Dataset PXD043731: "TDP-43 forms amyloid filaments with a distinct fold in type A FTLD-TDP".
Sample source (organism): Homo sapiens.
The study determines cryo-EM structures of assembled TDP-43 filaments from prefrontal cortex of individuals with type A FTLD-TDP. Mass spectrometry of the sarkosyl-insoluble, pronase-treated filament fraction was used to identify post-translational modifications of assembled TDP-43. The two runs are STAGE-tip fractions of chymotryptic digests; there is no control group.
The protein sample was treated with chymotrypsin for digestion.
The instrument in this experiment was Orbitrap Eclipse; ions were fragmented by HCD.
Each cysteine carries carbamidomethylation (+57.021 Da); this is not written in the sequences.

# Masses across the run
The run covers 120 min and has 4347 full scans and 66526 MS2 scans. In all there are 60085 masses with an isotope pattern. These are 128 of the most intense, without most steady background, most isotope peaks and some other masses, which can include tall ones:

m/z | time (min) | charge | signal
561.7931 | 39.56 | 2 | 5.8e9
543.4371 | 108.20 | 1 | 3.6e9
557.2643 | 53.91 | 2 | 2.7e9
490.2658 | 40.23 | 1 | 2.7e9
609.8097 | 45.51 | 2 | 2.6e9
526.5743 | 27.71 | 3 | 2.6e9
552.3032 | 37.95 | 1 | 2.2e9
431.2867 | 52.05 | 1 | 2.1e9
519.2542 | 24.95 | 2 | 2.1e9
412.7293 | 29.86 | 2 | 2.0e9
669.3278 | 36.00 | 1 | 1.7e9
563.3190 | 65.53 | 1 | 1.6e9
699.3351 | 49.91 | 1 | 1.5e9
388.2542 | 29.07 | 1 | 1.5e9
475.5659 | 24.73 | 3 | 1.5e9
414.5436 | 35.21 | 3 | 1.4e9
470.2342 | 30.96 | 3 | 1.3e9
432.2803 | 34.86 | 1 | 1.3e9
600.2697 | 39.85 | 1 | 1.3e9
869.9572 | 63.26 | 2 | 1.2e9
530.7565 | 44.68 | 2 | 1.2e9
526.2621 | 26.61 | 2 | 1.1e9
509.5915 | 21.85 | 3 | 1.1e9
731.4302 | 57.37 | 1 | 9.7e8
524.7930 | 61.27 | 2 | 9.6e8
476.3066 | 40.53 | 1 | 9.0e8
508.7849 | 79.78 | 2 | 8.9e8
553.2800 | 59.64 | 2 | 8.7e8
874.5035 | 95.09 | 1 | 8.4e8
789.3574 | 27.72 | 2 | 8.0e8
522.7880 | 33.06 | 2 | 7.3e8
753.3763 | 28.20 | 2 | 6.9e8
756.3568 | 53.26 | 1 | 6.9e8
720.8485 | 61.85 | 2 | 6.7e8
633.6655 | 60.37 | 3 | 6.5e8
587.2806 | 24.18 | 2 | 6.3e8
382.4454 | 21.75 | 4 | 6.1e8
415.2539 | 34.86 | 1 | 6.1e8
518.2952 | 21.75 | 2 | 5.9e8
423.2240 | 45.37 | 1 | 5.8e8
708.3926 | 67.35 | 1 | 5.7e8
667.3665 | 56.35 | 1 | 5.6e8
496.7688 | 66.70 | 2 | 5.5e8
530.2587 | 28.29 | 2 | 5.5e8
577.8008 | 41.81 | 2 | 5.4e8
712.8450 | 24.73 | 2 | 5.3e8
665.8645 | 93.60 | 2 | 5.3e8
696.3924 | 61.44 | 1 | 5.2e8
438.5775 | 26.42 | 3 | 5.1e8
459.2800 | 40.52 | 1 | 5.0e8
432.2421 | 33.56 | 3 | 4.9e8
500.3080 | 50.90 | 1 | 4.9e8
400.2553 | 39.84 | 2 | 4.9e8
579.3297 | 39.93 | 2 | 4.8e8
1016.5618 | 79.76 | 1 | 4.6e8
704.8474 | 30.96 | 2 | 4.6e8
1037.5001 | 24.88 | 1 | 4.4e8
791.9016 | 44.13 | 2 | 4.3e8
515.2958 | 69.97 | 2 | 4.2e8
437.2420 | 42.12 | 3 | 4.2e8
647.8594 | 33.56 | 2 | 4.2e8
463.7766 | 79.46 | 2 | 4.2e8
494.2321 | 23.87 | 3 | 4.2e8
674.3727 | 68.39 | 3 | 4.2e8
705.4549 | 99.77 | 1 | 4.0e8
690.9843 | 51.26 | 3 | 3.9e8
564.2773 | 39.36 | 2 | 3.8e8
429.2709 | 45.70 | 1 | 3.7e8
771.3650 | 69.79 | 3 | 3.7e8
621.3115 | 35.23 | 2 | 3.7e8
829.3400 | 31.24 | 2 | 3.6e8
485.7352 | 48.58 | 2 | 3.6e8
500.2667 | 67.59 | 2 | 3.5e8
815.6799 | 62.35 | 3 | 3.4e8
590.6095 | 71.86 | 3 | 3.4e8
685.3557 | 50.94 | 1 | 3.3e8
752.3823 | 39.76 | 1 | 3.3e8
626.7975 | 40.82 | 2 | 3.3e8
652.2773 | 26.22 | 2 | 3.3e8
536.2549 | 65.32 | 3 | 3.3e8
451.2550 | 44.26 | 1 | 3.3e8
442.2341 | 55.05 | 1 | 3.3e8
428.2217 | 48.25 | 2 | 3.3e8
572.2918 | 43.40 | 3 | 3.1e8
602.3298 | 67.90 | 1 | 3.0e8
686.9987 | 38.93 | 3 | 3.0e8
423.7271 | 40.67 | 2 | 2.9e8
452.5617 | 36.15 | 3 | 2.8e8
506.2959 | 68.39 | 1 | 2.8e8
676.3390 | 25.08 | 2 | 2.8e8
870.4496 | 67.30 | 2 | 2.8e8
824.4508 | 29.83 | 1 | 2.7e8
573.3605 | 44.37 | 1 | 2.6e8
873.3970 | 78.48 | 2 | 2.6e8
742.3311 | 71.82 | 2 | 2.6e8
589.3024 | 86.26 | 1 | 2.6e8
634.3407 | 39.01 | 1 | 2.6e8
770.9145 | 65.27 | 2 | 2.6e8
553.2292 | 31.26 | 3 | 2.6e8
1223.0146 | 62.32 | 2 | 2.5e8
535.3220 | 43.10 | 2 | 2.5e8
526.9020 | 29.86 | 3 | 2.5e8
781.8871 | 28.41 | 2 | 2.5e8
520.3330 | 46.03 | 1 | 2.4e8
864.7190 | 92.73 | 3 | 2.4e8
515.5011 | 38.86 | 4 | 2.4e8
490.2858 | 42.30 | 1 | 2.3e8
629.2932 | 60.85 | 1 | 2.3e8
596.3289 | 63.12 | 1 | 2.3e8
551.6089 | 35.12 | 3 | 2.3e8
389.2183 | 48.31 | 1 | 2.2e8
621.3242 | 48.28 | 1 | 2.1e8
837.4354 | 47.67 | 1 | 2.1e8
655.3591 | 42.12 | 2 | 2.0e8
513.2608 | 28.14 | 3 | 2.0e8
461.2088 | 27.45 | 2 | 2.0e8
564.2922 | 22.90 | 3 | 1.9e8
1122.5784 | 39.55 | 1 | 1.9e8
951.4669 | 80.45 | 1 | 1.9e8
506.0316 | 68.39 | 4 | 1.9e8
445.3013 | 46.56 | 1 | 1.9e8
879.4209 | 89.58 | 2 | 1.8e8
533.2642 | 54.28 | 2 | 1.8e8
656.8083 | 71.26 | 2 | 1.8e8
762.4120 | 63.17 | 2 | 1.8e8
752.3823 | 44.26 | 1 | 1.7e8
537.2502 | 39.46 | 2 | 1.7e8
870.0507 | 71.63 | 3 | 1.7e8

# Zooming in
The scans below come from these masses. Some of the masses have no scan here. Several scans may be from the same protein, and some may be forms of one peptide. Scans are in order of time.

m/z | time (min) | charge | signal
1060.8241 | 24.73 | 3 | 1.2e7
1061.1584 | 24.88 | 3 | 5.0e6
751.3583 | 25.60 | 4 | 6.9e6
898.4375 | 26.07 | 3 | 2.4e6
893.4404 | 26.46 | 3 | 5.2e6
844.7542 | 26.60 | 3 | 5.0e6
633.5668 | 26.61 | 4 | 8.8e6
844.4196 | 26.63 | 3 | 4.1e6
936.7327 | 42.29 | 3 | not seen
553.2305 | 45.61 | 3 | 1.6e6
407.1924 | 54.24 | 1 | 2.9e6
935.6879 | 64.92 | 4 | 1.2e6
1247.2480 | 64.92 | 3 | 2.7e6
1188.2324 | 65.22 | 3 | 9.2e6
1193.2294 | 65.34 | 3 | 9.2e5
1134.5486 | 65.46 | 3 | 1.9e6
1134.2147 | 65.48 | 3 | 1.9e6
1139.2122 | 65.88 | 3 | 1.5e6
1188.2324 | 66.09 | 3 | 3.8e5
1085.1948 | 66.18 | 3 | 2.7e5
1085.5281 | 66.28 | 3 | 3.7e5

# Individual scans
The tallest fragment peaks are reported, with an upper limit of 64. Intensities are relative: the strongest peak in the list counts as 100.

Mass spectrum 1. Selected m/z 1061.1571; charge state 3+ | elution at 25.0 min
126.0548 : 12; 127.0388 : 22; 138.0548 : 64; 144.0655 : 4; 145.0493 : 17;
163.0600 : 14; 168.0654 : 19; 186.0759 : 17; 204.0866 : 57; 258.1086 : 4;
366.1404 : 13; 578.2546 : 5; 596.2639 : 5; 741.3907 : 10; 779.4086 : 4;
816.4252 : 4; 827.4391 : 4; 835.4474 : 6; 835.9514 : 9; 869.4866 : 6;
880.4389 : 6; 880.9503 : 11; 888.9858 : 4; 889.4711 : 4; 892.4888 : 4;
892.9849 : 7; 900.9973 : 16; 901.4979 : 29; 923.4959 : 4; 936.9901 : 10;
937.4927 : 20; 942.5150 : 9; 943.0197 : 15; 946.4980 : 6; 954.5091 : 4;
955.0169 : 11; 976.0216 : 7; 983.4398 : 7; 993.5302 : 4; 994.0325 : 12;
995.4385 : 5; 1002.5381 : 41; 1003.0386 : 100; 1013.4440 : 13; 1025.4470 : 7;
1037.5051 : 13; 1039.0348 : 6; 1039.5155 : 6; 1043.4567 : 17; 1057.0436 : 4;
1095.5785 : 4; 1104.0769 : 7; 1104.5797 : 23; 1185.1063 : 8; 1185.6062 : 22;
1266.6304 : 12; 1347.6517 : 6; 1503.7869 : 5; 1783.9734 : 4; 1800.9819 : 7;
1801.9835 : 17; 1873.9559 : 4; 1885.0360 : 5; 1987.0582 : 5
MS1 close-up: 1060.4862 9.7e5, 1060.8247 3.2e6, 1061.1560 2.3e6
Sequence: LDRNLEKN[Glycan:HexNAc2Hex6]STKQEIL with an M+2 precursor
Est. probability: 0.90
Protein: Prosaposin (PSAP, P07602)
Marked peaks: 138.05 oxonium HexNAc fragment | 144.07 oxonium HexNAc fragment | 168.07 oxonium HexNAc-2H2O | 186.08 oxonium HexNAc-H2O | 204.09 oxonium HexNAc | 366.14 oxonium HexHexNAc | 741.39 b_6+ | 835.45 b_14++ | 835.95 y_14-NH3++ | 869.49 b_7+ | 901.00 Y0++ | 901.50 Y0++ 13C | 1002.54 Y1++ | 1003.04 Y1++ 13C | 1104.08 Y2++ | 1104.58 Y2++ 13C | 1185.11 Y3++ | 1185.61 Y3++ 13C | 1800.98 Y0+ | 1801.98 Y0+ 13C

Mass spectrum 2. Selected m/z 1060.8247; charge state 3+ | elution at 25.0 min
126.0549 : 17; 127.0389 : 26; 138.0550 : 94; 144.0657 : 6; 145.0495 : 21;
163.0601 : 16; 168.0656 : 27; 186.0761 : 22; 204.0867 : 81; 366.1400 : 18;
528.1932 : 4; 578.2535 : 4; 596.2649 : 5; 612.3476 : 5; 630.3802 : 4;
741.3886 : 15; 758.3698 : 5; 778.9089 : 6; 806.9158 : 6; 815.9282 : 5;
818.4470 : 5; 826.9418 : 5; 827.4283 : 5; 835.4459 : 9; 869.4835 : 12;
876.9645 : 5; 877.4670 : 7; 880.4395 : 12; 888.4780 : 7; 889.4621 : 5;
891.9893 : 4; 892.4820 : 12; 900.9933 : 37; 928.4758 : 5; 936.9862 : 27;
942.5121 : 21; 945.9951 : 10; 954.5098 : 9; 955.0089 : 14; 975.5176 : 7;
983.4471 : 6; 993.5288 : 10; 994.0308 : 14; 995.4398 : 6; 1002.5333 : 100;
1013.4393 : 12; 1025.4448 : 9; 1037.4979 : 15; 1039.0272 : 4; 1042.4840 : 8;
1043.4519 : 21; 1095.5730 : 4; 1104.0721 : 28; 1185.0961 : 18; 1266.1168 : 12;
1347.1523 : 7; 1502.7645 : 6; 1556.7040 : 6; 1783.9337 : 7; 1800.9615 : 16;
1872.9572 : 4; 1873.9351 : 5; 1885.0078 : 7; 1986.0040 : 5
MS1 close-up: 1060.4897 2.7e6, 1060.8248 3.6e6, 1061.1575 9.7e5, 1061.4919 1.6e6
Sequence: LDRNLEKN[Glycan:HexNAc2Hex6]STKQEIL with an M+1 precursor
Est. probability: 0.90
Protein: Prosaposin (PSAP, P07602)
Marked peaks: 138.06 oxonium HexNAc fragment | 144.07 oxonium HexNAc fragment | 168.07 oxonium HexNAc-2H2O | 186.08 oxonium HexNAc-H2O | 204.09 oxonium HexNAc | 366.14 oxonium HexHexNAc | 528.19 oxonium Hex2HexNAc | 612.35 b_5+ | 630.38 y_5+ | 741.39 b_6+ | 778.91 b_13++ | 826.94 b_14-NH3++ | 835.45 b_14++ | 869.48 b_7+ | 900.99 Y0++ | 1002.53 Y1++ | 1104.07 Y2++ | 1185.10 Y3++ | 1266.12 Y4++ | 1347.15 Y5++ | 1800.96 Y0+

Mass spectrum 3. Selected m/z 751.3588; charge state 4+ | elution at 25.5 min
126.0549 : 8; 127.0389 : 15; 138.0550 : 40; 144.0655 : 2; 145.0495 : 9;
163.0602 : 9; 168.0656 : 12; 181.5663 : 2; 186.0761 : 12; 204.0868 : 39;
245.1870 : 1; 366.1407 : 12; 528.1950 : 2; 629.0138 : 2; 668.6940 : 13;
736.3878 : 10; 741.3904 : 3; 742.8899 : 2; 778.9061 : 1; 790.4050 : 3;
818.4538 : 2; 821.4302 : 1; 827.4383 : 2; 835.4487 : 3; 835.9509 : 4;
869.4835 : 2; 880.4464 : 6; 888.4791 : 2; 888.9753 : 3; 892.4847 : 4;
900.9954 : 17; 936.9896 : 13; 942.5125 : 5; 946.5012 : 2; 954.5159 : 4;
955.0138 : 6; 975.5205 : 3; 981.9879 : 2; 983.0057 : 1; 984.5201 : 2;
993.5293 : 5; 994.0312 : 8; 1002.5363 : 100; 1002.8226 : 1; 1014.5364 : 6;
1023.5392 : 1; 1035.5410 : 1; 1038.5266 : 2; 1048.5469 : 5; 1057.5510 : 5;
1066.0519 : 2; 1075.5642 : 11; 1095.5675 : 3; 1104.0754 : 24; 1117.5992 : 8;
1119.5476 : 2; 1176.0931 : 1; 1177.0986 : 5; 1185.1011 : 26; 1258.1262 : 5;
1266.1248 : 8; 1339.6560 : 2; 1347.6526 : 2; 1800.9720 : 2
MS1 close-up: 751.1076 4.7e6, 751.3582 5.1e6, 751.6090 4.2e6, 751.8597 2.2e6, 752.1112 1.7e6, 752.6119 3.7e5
Sequence: LDRNLEKN[Glycan:HexNAc2Hex4Fuc1]STKQEIL with an M+1 precursor
Est. probability: 0.90
Protein: Prosaposin (PSAP, P07602)
Marked peaks: 138.06 oxonium HexNAc fragment | 144.07 oxonium HexNAc fragment | 168.07 oxonium HexNAc-2H2O | 186.08 oxonium HexNAc-H2O | 204.09 oxonium HexNAc | 245.19 y_2+ | 366.14 oxonium HexHexNAc | 528.20 oxonium Hex2HexNAc | 668.69 Y1+++ | 736.39 Y2+++ | 741.39 b_6+ | 778.91 b_13++ | 790.41 Y3+++ | 835.45 b_14++ | 835.95 b_14++ 13C | 869.48 b_7+ | 901.00 Y0++ | 1002.54 Y1++ | 1075.56 Y1+Fuc++ | 1104.08 Y2++ | 1177.10 Y2+Fuc++ | 1185.10 Y3++ | 1266.12 Y4++ | 1800.97 Y0+

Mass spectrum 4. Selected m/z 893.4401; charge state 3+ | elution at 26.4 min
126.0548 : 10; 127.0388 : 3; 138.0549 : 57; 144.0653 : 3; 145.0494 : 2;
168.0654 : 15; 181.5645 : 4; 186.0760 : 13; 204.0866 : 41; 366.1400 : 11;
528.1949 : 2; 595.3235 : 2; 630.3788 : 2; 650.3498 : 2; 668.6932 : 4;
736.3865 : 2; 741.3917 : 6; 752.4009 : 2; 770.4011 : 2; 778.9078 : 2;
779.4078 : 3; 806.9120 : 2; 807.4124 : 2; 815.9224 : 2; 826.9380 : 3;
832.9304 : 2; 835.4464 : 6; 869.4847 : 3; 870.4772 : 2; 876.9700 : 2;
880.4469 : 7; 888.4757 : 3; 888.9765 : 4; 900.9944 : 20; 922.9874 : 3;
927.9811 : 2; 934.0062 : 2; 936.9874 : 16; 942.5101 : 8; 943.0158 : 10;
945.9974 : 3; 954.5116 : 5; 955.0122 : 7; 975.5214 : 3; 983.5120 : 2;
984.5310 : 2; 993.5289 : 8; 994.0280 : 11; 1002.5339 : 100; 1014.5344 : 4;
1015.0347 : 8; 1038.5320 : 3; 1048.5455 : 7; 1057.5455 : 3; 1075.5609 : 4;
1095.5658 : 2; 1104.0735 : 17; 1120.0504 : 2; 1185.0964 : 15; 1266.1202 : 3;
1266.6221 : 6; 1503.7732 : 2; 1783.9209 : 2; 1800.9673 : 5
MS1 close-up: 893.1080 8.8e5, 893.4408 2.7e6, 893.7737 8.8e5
Sequence: LDRNLEKN[Glycan:HexNAc2Hex2Fuc1]STKQEIL with an M+1 precursor
Est. probability: 0.90
Protein: Prosaposin (PSAP, P07602)
Marked peaks: 138.05 oxonium HexNAc fragment | 144.07 oxonium HexNAc fragment | 168.07 oxonium HexNAc-2H2O | 186.08 oxonium HexNAc-H2O | 204.09 oxonium HexNAc | 366.14 oxonium HexHexNAc | 528.19 oxonium Hex2HexNAc | 595.32 y_10++ | 630.38 y_5+ | 650.35 b_11++ | 668.69 Y1+++ | 736.39 Y2+++ | 741.39 b_6+ | 770.40 b_13-NH3++ | 778.91 b_13++ | 779.41 b_13++ 13C | 826.94 b_14-NH3++ | 835.45 b_14++ | 869.48 b_7+ | 900.99 Y0++ | 983.51 b_8+ | 1002.53 Y1++ | 1075.56 Y1+Fuc++ | 1104.07 Y2++ | 1185.10 Y3++ | 1266.12 Y4++ | 1266.62 Y4++ 13C | 1800.97 Y0+

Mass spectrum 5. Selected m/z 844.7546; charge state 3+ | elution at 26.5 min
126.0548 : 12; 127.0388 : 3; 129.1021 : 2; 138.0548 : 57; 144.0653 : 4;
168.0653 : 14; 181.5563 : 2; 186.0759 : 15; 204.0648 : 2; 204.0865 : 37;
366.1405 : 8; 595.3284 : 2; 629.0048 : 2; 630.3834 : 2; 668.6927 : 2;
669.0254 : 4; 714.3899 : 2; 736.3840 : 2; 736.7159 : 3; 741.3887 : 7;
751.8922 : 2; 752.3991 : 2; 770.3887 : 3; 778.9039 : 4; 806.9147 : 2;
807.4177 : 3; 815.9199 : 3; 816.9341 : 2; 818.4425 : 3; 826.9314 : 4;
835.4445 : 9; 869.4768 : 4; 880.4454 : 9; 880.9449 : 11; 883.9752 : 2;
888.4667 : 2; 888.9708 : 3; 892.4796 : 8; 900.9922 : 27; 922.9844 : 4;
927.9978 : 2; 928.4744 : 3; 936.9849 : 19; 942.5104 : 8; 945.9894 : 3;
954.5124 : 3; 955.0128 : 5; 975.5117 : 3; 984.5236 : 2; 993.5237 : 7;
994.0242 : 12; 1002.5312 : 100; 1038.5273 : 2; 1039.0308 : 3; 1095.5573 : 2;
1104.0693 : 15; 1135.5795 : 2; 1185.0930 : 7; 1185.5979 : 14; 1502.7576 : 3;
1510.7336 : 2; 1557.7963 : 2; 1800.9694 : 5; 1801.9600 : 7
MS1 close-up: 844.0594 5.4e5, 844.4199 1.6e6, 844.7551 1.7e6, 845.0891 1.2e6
Sequence: LDRNLEKN[Glycan:HexNAc2Hex2]STKQEIL with an M+1 precursor
Est. probability: 0.90
Protein: Prosaposin (PSAP, P07602)
Marked peaks: 138.05 oxonium HexNAc fragment | 144.07 oxonium HexNAc fragment | 168.07 oxonium HexNAc-2H2O | 186.08 oxonium HexNAc-H2O | 204.09 oxonium HexNAc | 366.14 oxonium HexHexNAc | 595.33 y_10++ | 630.38 y_5+ | 668.69 Y1+++ | 669.03 Y1+++ 13C | 714.39 b_12++ | 736.38 Y2+++ | 736.72 Y2+++ 13C | 741.39 b_6+ | 770.39 b_13-NH3++ | 778.90 b_13++ | 826.93 b_14-NH3++ | 835.44 b_14++ | 869.48 b_7+ | 900.99 Y0++ | 1002.53 Y1++ | 1104.07 Y2++ | 1185.09 Y3++ | 1185.60 Y3++ 13C | 1800.97 Y0+ | 1801.96 Y0+ 13C

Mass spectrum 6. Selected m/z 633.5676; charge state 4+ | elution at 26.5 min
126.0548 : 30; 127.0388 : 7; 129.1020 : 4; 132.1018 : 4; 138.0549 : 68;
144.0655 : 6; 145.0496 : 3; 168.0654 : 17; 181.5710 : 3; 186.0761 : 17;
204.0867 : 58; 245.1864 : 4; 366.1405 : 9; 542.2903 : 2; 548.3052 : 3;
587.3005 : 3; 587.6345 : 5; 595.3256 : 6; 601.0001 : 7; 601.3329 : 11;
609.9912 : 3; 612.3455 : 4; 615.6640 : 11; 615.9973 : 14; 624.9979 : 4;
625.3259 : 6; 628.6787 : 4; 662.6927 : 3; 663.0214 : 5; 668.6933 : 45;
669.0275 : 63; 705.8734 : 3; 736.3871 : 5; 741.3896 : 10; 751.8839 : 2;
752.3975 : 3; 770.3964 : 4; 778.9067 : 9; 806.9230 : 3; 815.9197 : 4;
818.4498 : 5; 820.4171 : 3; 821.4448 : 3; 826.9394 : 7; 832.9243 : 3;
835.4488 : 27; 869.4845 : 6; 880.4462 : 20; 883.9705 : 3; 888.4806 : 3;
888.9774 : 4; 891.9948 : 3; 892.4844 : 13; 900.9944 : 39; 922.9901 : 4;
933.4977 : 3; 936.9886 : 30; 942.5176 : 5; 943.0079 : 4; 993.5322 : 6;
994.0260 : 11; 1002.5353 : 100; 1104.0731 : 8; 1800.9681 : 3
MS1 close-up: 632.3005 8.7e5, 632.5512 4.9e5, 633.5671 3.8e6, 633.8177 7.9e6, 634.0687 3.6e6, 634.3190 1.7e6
Sequence: LDRNLEKN[Glycan:HexNAc2Hex2]STKQEIL
Est. probability: 0.90
Protein: Prosaposin (PSAP, P07602)
Marked peaks: 132.10 y_1+ | 138.05 oxonium HexNAc fragment | 144.07 oxonium HexNAc fragment | 168.07 oxonium HexNAc-2H2O | 186.08 oxonium HexNAc-H2O | 204.09 oxonium HexNAc | 245.19 y_2+ | 366.14 oxonium HexHexNAc | 595.33 y_10++ | 601.00 Y0+++ | 601.33 Y0+++ 13C | 612.35 b_5+ | 668.69 Y1+++ | 669.03 Y1+++ 13C | 705.87 b_12-NH3++ | 736.39 Y2+++ | 741.39 b_6+ | 770.40 b_13-NH3++ | 778.91 b_13++ | 826.94 b_14-NH3++ | 835.45 b_14++ | 869.48 b_7+ | 900.99 Y0++ | 1002.54 Y1++ | 1104.07 Y2++ | 1800.97 Y0+

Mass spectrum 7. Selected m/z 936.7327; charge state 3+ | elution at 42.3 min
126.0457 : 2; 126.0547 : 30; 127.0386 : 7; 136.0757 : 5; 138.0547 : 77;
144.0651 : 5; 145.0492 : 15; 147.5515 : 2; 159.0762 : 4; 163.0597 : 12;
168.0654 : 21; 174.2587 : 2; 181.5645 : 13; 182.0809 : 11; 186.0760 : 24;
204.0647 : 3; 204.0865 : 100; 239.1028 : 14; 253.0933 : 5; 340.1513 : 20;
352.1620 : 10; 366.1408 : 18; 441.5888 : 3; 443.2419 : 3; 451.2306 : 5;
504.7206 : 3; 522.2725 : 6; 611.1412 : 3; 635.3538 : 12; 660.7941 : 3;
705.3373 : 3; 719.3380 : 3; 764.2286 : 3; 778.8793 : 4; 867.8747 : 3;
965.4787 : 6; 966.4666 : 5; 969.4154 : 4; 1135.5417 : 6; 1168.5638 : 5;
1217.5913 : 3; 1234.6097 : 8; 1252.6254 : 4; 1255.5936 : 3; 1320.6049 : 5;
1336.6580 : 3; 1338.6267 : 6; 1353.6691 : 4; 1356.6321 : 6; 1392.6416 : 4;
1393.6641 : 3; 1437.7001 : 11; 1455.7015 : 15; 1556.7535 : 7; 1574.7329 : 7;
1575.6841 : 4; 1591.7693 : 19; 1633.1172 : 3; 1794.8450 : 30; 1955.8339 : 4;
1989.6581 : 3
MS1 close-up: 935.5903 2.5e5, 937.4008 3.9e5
Sequence: DHVVALSN[Glycan:HexNAc2Hex5]ESTVTGY
Est. probability: 0.90
Protein: Contactin-1 (CNTN1, Q12860)
Marked peaks: 136.08 immonium Y | 138.05 oxonium HexNAc fragment | 144.07 oxonium HexNAc fragment | 159.08 internal TG | 168.07 oxonium HexNAc-2H2O | 182.08 y_1+ | 186.08 oxonium HexNAc-H2O | 204.09 oxonium HexNAc | 239.10 y_2+ | 253.09 b_2+ | 340.15 y_3+ | 352.16 b_3+ | 366.14 oxonium HexHexNAc | 451.23 b_4+ | 522.27 b_5+ | 635.35 b_6+ | 965.48 b_9+ | 1135.54 b_11-H2O+ | 1234.61 b_12-H2O+ | 1252.63 b_12+ | 1336.66 b_13-NH3+ | 1353.67 b_13+ | 1393.66 b_14-NH3+ | 1591.77 Y0+ | 1794.85 Y1+

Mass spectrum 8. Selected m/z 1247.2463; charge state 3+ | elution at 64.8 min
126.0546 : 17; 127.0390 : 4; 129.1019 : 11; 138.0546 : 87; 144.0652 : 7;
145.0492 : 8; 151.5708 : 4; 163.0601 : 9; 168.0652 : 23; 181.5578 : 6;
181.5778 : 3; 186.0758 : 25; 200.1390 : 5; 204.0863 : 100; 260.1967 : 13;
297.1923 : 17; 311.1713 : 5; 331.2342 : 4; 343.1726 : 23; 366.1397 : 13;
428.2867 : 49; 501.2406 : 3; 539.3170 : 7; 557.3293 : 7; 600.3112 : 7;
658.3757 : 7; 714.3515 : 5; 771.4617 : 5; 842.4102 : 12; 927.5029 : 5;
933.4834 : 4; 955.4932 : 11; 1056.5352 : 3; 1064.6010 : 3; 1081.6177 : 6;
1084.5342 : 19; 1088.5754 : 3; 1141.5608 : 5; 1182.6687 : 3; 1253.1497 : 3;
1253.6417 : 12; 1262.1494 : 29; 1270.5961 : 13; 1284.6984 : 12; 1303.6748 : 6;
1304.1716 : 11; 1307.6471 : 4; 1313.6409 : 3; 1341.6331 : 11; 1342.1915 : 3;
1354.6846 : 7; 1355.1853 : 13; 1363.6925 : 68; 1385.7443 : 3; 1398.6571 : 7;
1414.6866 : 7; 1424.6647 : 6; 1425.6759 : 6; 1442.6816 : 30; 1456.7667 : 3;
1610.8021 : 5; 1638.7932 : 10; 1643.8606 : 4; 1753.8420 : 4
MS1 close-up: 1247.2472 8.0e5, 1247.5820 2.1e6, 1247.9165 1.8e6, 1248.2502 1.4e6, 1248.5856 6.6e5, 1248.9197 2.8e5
Sequence: RADGTVNQIEGEATPVN[Glycan:HexNAc2Hex5]LTEPAKL
Est. probability: 0.90
Protein: Apolipoprotein D (APOD, P05090)
Marked peaks: 138.05 oxonium HexNAc fragment | 144.07 oxonium HexNAc fragment | 168.07 oxonium HexNAc-2H2O | 186.08 oxonium HexNAc-H2O | 200.14 internal AK | 204.09 oxonium HexNAc | 260.20 y_2+ | 297.19 internal PAK | 311.17 internal PVN | 331.23 y_3+ | 343.17 b_3+ | 366.14 oxonium HexHexNAc | 428.29 y_4+ | 501.24 b_5+ | 539.32 y_5-H2O+ | 557.33 y_5+ | 600.31 b_6+ | 658.38 y_6+ | 714.35 b_7+ | 771.46 y_7+ | 842.41 b_8+ | 927.50 a_9+ | 955.49 b_9+ | 1056.54 a_10+ | 1064.60 y_10-NH3+ | 1081.62 y_10+ | 1084.53 b_10+ | 1141.56 b_11+ | 1182.67 y_11+ | 1262.15 Y0++ | 1270.60 b_12+ | 1313.64 a_13+ | 1341.63 b_13+ | 1363.69 Y1++ | 1414.69 a_14+ | 1424.66 b_14-H2O+ | 1425.68 b_14-H2O+ 13C | 1442.68 b_14+ | 1610.80 a_16+ | 1638.79 b_16+

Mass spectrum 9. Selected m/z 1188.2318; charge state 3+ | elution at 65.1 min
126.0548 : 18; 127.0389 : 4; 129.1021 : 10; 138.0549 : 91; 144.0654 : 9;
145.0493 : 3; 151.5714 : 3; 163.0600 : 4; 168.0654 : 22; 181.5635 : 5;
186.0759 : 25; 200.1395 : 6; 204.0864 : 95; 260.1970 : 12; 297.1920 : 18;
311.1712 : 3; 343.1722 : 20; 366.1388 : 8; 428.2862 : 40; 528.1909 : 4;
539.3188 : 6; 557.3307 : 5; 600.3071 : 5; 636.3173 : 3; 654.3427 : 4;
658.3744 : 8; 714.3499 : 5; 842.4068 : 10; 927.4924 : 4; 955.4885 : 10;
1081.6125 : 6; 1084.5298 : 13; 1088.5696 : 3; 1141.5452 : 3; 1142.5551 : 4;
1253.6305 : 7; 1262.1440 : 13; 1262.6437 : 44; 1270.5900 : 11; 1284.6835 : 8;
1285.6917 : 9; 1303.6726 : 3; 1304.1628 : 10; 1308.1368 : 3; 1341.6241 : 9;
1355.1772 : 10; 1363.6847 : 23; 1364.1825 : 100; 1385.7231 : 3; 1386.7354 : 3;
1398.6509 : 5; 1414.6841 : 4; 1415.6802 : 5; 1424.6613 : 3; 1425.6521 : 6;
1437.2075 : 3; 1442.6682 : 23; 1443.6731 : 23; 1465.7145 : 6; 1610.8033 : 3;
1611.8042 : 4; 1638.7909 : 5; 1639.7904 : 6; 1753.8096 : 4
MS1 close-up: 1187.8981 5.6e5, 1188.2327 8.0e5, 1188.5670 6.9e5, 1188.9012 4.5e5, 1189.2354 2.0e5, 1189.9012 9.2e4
Sequence: RADGTVNQIEGEATPVNLTEPAKL plus an N-glycan near 1038 Da; its composition is open, taking the precursor as the M+1 isotope peak
Est. probability: 0.90
Protein: Apolipoprotein D (APOD, P05090)
Marked peaks: 138.05 oxonium HexNAc fragment | 144.07 oxonium HexNAc fragment | 168.07 oxonium HexNAc-2H2O | 186.08 oxonium HexNAc-H2O | 200.14 internal AK | 204.09 oxonium HexNAc | 260.20 y_2+ | 297.19 internal PAK | 311.17 internal PVN | 343.17 b_3+ | 366.14 oxonium HexHexNAc | 428.29 y_4+ | 528.19 oxonium Hex2HexNAc | 539.32 y_5-H2O+ | 557.33 y_5+ | 600.31 b_6+ | 654.34 internal PVNLTE | 658.37 y_6+ | 714.35 b_7+ | 842.41 b_8+ | 927.49 a_9+ | 955.49 b_9+ | 1081.61 y_10+ | 1084.53 b_10+ | 1141.55 b_11+ | 1142.56 b_11+ 13C | 1262.14 Y0++ | 1270.59 b_12+ | 1341.62 b_13+ | 1363.68 Y1++ | 1414.68 a_14+ | 1415.68 a_14+ 13C | 1424.66 b_14-H2O+ | 1425.65 b_14-NH3+ | 1442.67 b_14+ | 1443.67 b_14+ 13C | 1610.80 a_16+ | 1611.80 a_16+ 13C | 1638.79 b_16+ | 1639.79 b_16+ 13C

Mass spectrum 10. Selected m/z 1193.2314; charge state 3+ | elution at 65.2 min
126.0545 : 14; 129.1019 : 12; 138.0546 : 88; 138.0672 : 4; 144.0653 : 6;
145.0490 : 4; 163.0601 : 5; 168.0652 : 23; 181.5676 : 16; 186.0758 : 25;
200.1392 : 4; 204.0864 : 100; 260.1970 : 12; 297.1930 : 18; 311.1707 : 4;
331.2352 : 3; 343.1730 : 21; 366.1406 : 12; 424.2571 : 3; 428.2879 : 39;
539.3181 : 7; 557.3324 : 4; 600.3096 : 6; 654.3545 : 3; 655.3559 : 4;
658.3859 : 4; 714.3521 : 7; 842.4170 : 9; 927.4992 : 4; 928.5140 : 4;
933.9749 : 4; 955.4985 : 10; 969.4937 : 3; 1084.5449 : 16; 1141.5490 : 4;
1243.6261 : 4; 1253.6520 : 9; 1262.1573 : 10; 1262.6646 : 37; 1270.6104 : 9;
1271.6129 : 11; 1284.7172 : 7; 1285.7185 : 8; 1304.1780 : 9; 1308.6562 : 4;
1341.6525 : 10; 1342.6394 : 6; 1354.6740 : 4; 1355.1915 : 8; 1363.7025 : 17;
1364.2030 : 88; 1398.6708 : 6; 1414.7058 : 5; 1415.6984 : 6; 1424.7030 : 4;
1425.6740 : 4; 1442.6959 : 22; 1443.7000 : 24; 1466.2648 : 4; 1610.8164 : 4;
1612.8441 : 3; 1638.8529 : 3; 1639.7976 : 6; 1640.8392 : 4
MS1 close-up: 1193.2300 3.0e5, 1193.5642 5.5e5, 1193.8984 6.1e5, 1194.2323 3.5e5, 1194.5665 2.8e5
Sequence: RADGTVNQIEGEATPVN[Glycan:HexNAc2Hex4]LTEPAKL
Est. probability: 0.90
Protein: Apolipoprotein D (APOD, P05090)
Marked peaks: 138.05 oxonium HexNAc fragment | 144.07 oxonium HexNAc fragment | 168.07 oxonium HexNAc-2H2O | 186.08 oxonium HexNAc-H2O | 200.14 internal AK | 204.09 oxonium HexNAc | 260.20 y_2+ | 297.19 internal PAK | 311.17 internal PVN | 331.24 y_3+ | 343.17 b_3+ | 366.14 oxonium HexHexNAc | 424.26 internal PVNL | 428.29 y_4+ | 539.32 y_5-H2O+ | 557.33 y_5+ | 600.31 b_6+ | 658.39 y_6+ | 714.35 b_7+ | 842.42 b_8+ | 927.50 a_9+ | 955.50 b_9+ | 1084.54 b_10+ | 1141.55 b_11+ | 1262.16 Y0++ | 1270.61 b_12+ | 1271.61 b_12+ 13C | 1341.65 b_13+ | 1363.70 Y1++ | 1414.71 a_14+ | 1415.70 a_14+ 13C | 1424.70 b_14-H2O+ | 1425.67 b_14-NH3+ | 1442.70 b_14+ | 1443.70 b_14+ 13C

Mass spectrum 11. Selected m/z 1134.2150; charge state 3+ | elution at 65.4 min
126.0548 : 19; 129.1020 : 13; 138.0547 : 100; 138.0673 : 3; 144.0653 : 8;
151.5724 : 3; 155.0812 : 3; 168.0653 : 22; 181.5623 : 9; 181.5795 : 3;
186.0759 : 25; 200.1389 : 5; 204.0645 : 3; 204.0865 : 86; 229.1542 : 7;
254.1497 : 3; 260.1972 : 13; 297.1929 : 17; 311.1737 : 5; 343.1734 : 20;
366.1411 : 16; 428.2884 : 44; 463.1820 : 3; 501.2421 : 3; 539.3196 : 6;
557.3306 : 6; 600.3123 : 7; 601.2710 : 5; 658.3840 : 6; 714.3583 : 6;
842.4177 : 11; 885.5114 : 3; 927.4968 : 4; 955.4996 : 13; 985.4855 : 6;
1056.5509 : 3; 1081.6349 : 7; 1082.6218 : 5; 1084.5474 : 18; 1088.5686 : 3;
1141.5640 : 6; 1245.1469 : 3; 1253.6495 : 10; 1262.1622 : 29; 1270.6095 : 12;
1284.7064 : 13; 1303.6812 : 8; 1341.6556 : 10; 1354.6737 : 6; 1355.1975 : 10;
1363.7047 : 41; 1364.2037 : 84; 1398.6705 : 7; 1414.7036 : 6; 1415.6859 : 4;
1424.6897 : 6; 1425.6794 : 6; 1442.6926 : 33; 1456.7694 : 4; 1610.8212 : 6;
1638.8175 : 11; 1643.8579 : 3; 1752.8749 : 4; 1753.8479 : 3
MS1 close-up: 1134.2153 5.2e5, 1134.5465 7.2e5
Sequence: RADGTVNQIEGEATPVNLTEPAKL carrying about 876 Da of N-glycan of unsettled composition, taking the precursor as the M+1 isotope peak
Est. probability: 0.90
Protein: Apolipoprotein D (APOD, P05090)
Marked peaks: 138.05 oxonium HexNAc fragment | 144.07 oxonium HexNAc fragment | 168.07 oxonium HexNAc-2H2O | 186.08 oxonium HexNAc-H2O | 200.14 internal AK | 204.09 oxonium HexNAc | 260.20 y_2+ | 297.19 internal PAK | 311.17 internal PVN | 343.17 b_3+ | 366.14 oxonium HexHexNAc | 428.29 y_4+ | 501.24 b_5+ | 539.32 y_5-H2O+ | 557.33 y_5+ | 600.31 b_6+ | 658.38 y_6+ | 714.36 b_7+ | 842.42 b_8+ | 885.51 y_8+ | 955.50 b_9+ | 1056.55 a_10+ | 1081.63 y_10+ | 1084.55 b_10+ | 1141.56 b_11+ | 1262.16 Y0++ | 1270.61 b_12+ | 1341.66 b_13+ | 1363.70 Y1++ | 1364.20 Y1++ 13C | 1414.70 a_14+ | 1424.69 b_14-H2O+ | 1425.68 b_14-NH3+ | 1442.69 b_14+ | 1610.82 a_16+ | 1638.82 b_16+ | 1752.87 b_17+

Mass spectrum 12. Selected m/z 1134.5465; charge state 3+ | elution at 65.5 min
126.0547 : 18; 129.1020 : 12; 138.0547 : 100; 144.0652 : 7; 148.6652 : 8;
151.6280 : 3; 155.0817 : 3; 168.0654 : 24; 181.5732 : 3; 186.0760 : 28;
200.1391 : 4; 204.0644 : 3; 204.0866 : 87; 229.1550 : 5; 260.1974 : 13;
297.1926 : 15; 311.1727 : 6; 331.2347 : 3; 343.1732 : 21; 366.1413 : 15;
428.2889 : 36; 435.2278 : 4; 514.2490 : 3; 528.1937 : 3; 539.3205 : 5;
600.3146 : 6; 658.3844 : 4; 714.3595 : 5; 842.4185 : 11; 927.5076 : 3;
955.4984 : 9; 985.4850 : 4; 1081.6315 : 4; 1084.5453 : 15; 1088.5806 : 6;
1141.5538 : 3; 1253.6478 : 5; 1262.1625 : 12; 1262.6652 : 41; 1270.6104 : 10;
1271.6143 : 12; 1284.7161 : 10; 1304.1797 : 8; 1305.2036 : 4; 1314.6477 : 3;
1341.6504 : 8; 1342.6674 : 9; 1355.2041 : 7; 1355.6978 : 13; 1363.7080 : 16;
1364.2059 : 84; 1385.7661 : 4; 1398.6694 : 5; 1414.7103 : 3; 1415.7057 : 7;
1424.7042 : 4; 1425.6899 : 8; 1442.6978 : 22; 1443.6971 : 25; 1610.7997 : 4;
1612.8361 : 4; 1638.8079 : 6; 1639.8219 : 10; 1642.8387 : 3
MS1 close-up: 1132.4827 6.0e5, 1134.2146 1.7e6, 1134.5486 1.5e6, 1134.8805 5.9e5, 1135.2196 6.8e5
Sequence: RADGTVNQIEGEATPVNLTEPAKL carrying about 876 Da of N-glycan of unsettled composition, taking the precursor as the M+2 isotope peak
Est. probability: 0.90
Protein: Apolipoprotein D (APOD, P05090)
Marked peaks: 138.05 oxonium HexNAc fragment | 144.07 oxonium HexNAc fragment | 168.07 oxonium HexNAc-2H2O | 186.08 oxonium HexNAc-H2O | 200.14 internal AK | 204.09 oxonium HexNAc | 260.20 y_2+ | 297.19 internal PAK | 311.17 internal PVN | 331.23 y_3+ | 343.17 b_3+ | 366.14 oxonium HexHexNAc | 428.29 y_4+ | 528.19 oxonium Hex2HexNAc | 539.32 y_5-H2O+ | 600.31 b_6+ | 658.38 y_6+ | 714.36 b_7+ | 842.42 b_8+ | 927.51 a_9+ | 955.50 b_9+ | 1081.63 y_10+ | 1084.55 b_10+ | 1141.55 b_11+ | 1262.16 Y0++ | 1270.61 b_12+ | 1271.61 b_12+ 13C | 1341.65 b_13+ | 1363.71 Y1++ | 1424.70 b_14-H2O+ | 1442.70 b_14+ | 1443.70 b_14+ 13C | 1638.81 b_16+ | 1639.82 b_16+ 13C

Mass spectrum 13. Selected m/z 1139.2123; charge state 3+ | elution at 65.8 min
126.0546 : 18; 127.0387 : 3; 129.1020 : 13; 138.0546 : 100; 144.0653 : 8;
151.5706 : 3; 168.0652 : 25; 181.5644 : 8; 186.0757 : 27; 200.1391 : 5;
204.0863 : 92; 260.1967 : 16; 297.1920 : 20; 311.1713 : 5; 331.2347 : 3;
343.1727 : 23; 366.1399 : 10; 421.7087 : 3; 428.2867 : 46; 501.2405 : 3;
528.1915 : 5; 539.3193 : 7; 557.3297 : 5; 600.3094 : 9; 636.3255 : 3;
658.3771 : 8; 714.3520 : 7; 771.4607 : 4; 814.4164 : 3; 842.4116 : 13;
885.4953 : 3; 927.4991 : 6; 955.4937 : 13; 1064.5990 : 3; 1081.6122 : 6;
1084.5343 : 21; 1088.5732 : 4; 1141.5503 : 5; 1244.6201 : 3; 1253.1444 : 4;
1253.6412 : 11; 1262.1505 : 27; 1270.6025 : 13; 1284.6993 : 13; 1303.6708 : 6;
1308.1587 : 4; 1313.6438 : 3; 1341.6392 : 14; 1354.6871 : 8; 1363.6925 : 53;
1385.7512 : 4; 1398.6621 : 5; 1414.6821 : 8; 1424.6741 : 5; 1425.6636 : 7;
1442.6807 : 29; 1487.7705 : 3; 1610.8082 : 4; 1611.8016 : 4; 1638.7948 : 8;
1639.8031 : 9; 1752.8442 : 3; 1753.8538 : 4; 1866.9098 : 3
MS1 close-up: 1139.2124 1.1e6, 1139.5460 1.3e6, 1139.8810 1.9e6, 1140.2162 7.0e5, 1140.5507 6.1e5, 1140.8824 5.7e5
Sequence: RADGTVNQIEGEATPVN[Glycan:HexNAc2Hex3]LTEPAKL
Est. probability: 0.90
Protein: Apolipoprotein D (APOD, P05090)
Marked peaks: 138.05 oxonium HexNAc fragment | 144.07 oxonium HexNAc fragment | 168.07 oxonium HexNAc-2H2O | 186.08 oxonium HexNAc-H2O | 200.14 internal AK | 204.09 oxonium HexNAc | 260.20 y_2+ | 297.19 internal PAK | 311.17 internal PVN | 331.23 y_3+ | 343.17 b_3+ | 366.14 oxonium HexHexNAc | 421.71 b_8++ | 428.29 y_4+ | 501.24 b_5+ | 528.19 oxonium Hex2HexNAc | 539.32 y_5-H2O+ | 557.33 y_5+ | 600.31 b_6+ | 658.38 y_6+ | 714.35 b_7+ | 771.46 y_7+ | 814.42 a_8+ | 842.41 b_8+ | 885.50 y_8+ | 927.50 a_9+ | 955.49 b_9+ | 1064.60 y_10-NH3+ | 1084.53 b_10+ | 1141.55 b_11+ | 1262.15 Y0++ | 1270.60 b_12+ | 1313.64 a_13+ | 1341.64 b_13+ | 1363.69 Y1++ | 1414.68 a_14+ | 1424.67 b_14-H2O+ | 1425.66 b_14-NH3+ | 1442.68 b_14+ | 1610.81 a_16+ | 1611.80 a_16+ 13C | 1638.79 b_16+ | 1639.80 b_16+ 13C | 1752.84 b_17+ | 1753.85 b_17+ 13C

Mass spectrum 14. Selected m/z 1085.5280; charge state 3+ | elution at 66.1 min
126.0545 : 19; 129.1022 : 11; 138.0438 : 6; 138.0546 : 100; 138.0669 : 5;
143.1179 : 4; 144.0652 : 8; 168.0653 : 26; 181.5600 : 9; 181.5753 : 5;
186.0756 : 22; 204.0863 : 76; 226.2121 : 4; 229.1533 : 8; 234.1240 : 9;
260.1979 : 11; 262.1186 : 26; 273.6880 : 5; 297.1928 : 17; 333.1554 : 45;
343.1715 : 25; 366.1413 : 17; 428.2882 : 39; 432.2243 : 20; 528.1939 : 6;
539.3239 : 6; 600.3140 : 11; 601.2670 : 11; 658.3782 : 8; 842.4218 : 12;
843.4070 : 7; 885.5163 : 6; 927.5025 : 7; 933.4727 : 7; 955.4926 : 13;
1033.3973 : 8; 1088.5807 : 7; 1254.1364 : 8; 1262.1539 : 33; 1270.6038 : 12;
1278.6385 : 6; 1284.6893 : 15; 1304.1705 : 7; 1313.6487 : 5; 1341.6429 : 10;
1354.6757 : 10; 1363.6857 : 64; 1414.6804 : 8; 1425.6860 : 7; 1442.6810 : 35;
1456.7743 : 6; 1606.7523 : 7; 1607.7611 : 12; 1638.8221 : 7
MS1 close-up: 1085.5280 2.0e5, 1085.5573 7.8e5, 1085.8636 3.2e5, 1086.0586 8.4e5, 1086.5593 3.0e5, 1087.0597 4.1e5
Sequence: RADGTVNQIEGEATPVN[Glycan:HexNAc2Hex2]LTEPAKL with an M+1 precursor
Est. probability: 0.90
Protein: Apolipoprotein D (APOD, P05090)
Marked peaks: 138.05 oxonium HexNAc fragment | 144.07 oxonium HexNAc fragment | 168.07 oxonium HexNAc-2H2O | 186.08 oxonium HexNAc-H2O | 204.09 oxonium HexNAc | 260.20 y_2+ | 297.19 internal PAK | 343.17 b_3+ | 366.14 oxonium HexHexNAc | 428.29 y_4+ | 528.19 oxonium Hex2HexNAc | 539.32 y_5-H2O+ | 600.31 b_6+ | 658.38 y_6+ | 842.42 b_8+ | 885.52 y_8+ | 927.50 a_9+ | 933.47 b_18++ | 955.49 b_9+ | 1262.15 Y0++ | 1270.60 b_12+ | 1313.65 a_13+ | 1341.64 b_13+ | 1363.69 Y1++ | 1425.69 b_14-NH3+ | 1442.68 b_14+ | 1638.82 b_16+

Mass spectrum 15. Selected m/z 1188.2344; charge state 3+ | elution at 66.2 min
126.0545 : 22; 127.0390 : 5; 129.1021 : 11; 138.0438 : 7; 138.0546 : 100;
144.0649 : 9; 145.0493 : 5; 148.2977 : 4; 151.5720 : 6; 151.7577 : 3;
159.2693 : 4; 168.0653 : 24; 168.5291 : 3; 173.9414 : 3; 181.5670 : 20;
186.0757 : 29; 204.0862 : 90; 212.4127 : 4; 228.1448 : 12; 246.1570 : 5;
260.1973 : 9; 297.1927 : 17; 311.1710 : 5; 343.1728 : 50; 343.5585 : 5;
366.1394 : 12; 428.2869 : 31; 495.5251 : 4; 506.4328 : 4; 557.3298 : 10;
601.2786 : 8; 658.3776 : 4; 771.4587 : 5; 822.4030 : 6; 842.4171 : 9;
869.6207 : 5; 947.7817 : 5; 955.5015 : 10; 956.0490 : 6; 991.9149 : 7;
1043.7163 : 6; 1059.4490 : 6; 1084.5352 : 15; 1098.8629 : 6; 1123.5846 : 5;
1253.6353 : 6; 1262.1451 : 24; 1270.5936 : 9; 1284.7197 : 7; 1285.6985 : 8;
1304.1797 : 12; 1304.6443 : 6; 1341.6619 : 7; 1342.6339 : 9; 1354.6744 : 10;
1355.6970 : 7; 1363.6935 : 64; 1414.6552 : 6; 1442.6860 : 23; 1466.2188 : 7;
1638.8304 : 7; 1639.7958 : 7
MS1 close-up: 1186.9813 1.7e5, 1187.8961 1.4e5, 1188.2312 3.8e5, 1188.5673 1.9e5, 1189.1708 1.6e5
Sequence: RADGTVNQIEGEATPVNLTEPAKL with an N-glycan of about 1038 Da, composition not settled, taking the precursor as the M+1 isotope peak
Est. probability: 0.90
Protein: Apolipoprotein D (APOD, P05090)
Marked peaks: 138.05 oxonium HexNAc fragment | 144.06 oxonium HexNAc fragment | 168.07 oxonium HexNAc-2H2O | 186.08 oxonium HexNAc-H2O | 204.09 oxonium HexNAc | 228.14 b_2+ | 260.20 y_2+ | 297.19 internal PAK | 311.17 internal PVN | 343.17 b_3+ | 366.14 oxonium HexHexNAc | 428.29 y_4+ | 557.33 y_5+ | 658.38 y_6+ | 771.46 y_7+ | 842.42 b_8+ | 955.50 b_9+ | 1084.54 b_10+ | 1262.15 Y0++ | 1270.59 b_12+ | 1341.66 b_13+ | 1363.69 Y1++ | 1442.69 b_14+ | 1638.83 b_16+

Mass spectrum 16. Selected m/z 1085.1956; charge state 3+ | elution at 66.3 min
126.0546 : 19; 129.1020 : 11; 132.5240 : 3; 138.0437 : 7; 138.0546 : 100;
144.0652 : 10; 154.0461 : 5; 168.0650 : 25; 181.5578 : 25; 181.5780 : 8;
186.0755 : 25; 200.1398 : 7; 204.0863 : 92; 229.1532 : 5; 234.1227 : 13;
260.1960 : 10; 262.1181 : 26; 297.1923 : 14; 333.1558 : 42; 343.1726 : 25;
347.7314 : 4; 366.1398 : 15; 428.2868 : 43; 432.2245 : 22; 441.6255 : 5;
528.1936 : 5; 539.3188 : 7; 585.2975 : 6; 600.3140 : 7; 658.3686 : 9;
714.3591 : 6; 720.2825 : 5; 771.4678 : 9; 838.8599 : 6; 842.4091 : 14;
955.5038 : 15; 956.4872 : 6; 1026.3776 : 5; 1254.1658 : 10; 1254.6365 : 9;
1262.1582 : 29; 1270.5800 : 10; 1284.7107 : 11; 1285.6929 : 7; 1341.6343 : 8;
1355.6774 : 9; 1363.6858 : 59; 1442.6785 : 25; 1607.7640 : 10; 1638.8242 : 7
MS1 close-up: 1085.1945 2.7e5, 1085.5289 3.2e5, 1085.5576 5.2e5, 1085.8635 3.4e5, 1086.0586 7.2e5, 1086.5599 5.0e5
Sequence: RADGTVNQIEGEATPVN[Glycan:HexNAc2Hex2]LTEPAKL
Est. probability: 0.90
Protein: Apolipoprotein D (APOD, P05090)
Marked peaks: 138.05 oxonium HexNAc fragment | 144.07 oxonium HexNAc fragment | 168.07 oxonium HexNAc-2H2O | 186.08 oxonium HexNAc-H2O | 200.14 internal AK | 204.09 oxonium HexNAc | 260.20 y_2+ | 297.19 internal PAK | 343.17 b_3+ | 366.14 oxonium HexHexNAc | 428.29 y_4+ | 528.19 oxonium Hex2HexNAc | 539.32 y_5-H2O+ | 600.31 b_6+ | 658.37 y_6+ | 714.36 b_7+ | 771.47 y_7+ | 842.41 b_8+ | 955.50 b_9+ | 1262.16 Y0++ | 1270.58 b_12+ | 1341.63 b_13+ | 1363.69 Y1++ | 1442.68 b_14+ | 1638.82 b_16+

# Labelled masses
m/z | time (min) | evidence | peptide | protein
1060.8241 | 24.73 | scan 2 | LDRNLEKN[Glycan:HexNAc2Hex6]STKQEIL with an M+1 precursor | PSAP
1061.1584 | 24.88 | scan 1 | LDRNLEKN[Glycan:HexNAc2Hex6]STKQEIL with an M+2 precursor | PSAP
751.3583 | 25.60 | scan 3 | LDRNLEKN[Glycan:HexNAc2Hex4Fuc1]STKQEIL with an M+1 precursor | PSAP
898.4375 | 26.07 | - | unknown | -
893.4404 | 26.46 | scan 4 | LDRNLEKN[Glycan:HexNAc2Hex2Fuc1]STKQEIL with an M+1 precursor | PSAP
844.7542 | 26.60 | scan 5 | LDRNLEKN[Glycan:HexNAc2Hex2]STKQEIL with an M+1 precursor | PSAP
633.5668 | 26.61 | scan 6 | LDRNLEKN[Glycan:HexNAc2Hex2]STKQEIL | PSAP
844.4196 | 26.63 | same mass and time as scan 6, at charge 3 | LDRNLEKN[Glycan:HexNAc2Hex2]STKQEIL | PSAP
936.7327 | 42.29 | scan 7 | DHVVALSN[Glycan:HexNAc2Hex5]ESTVTGY | CNTN1
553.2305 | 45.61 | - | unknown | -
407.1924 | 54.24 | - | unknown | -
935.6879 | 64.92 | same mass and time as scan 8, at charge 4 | RADGTVNQIEGEATPVN[Glycan:HexNAc2Hex5]LTEPAKL | APOD
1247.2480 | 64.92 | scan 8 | RADGTVNQIEGEATPVN[Glycan:HexNAc2Hex5]LTEPAKL | APOD
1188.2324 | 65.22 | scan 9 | RADGTVNQIEGEATPVNLTEPAKL, glycosylated (about 1038 Da of glycan, composition uncertain), taking the precursor as the M+1 isotope peak | APOD
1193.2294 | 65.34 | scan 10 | RADGTVNQIEGEATPVN[Glycan:HexNAc2Hex4]LTEPAKL | APOD
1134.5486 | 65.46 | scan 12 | RADGTVNQIEGEATPVNLTEPAKL with an N-glycan of about 876 Da, composition not settled, taking the precursor as the M+2 isotope peak | APOD
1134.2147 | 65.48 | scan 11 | RADGTVNQIEGEATPVNLTEPAKL plus an N-glycan near 876 Da; its composition is open, taking the precursor as the M+1 isotope peak | APOD
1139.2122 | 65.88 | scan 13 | RADGTVNQIEGEATPVN[Glycan:HexNAc2Hex3]LTEPAKL | APOD
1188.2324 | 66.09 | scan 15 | RADGTVNQIEGEATPVNLTEPAKL with an N-glycan of about 1038 Da, composition not settled, taking the precursor as the M+1 isotope peak | APOD
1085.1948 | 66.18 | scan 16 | RADGTVNQIEGEATPVN[Glycan:HexNAc2Hex2]LTEPAKL | APOD
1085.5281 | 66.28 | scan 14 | RADGTVNQIEGEATPVN[Glycan:HexNAc2Hex2]LTEPAKL with an M+1 precursor | APOD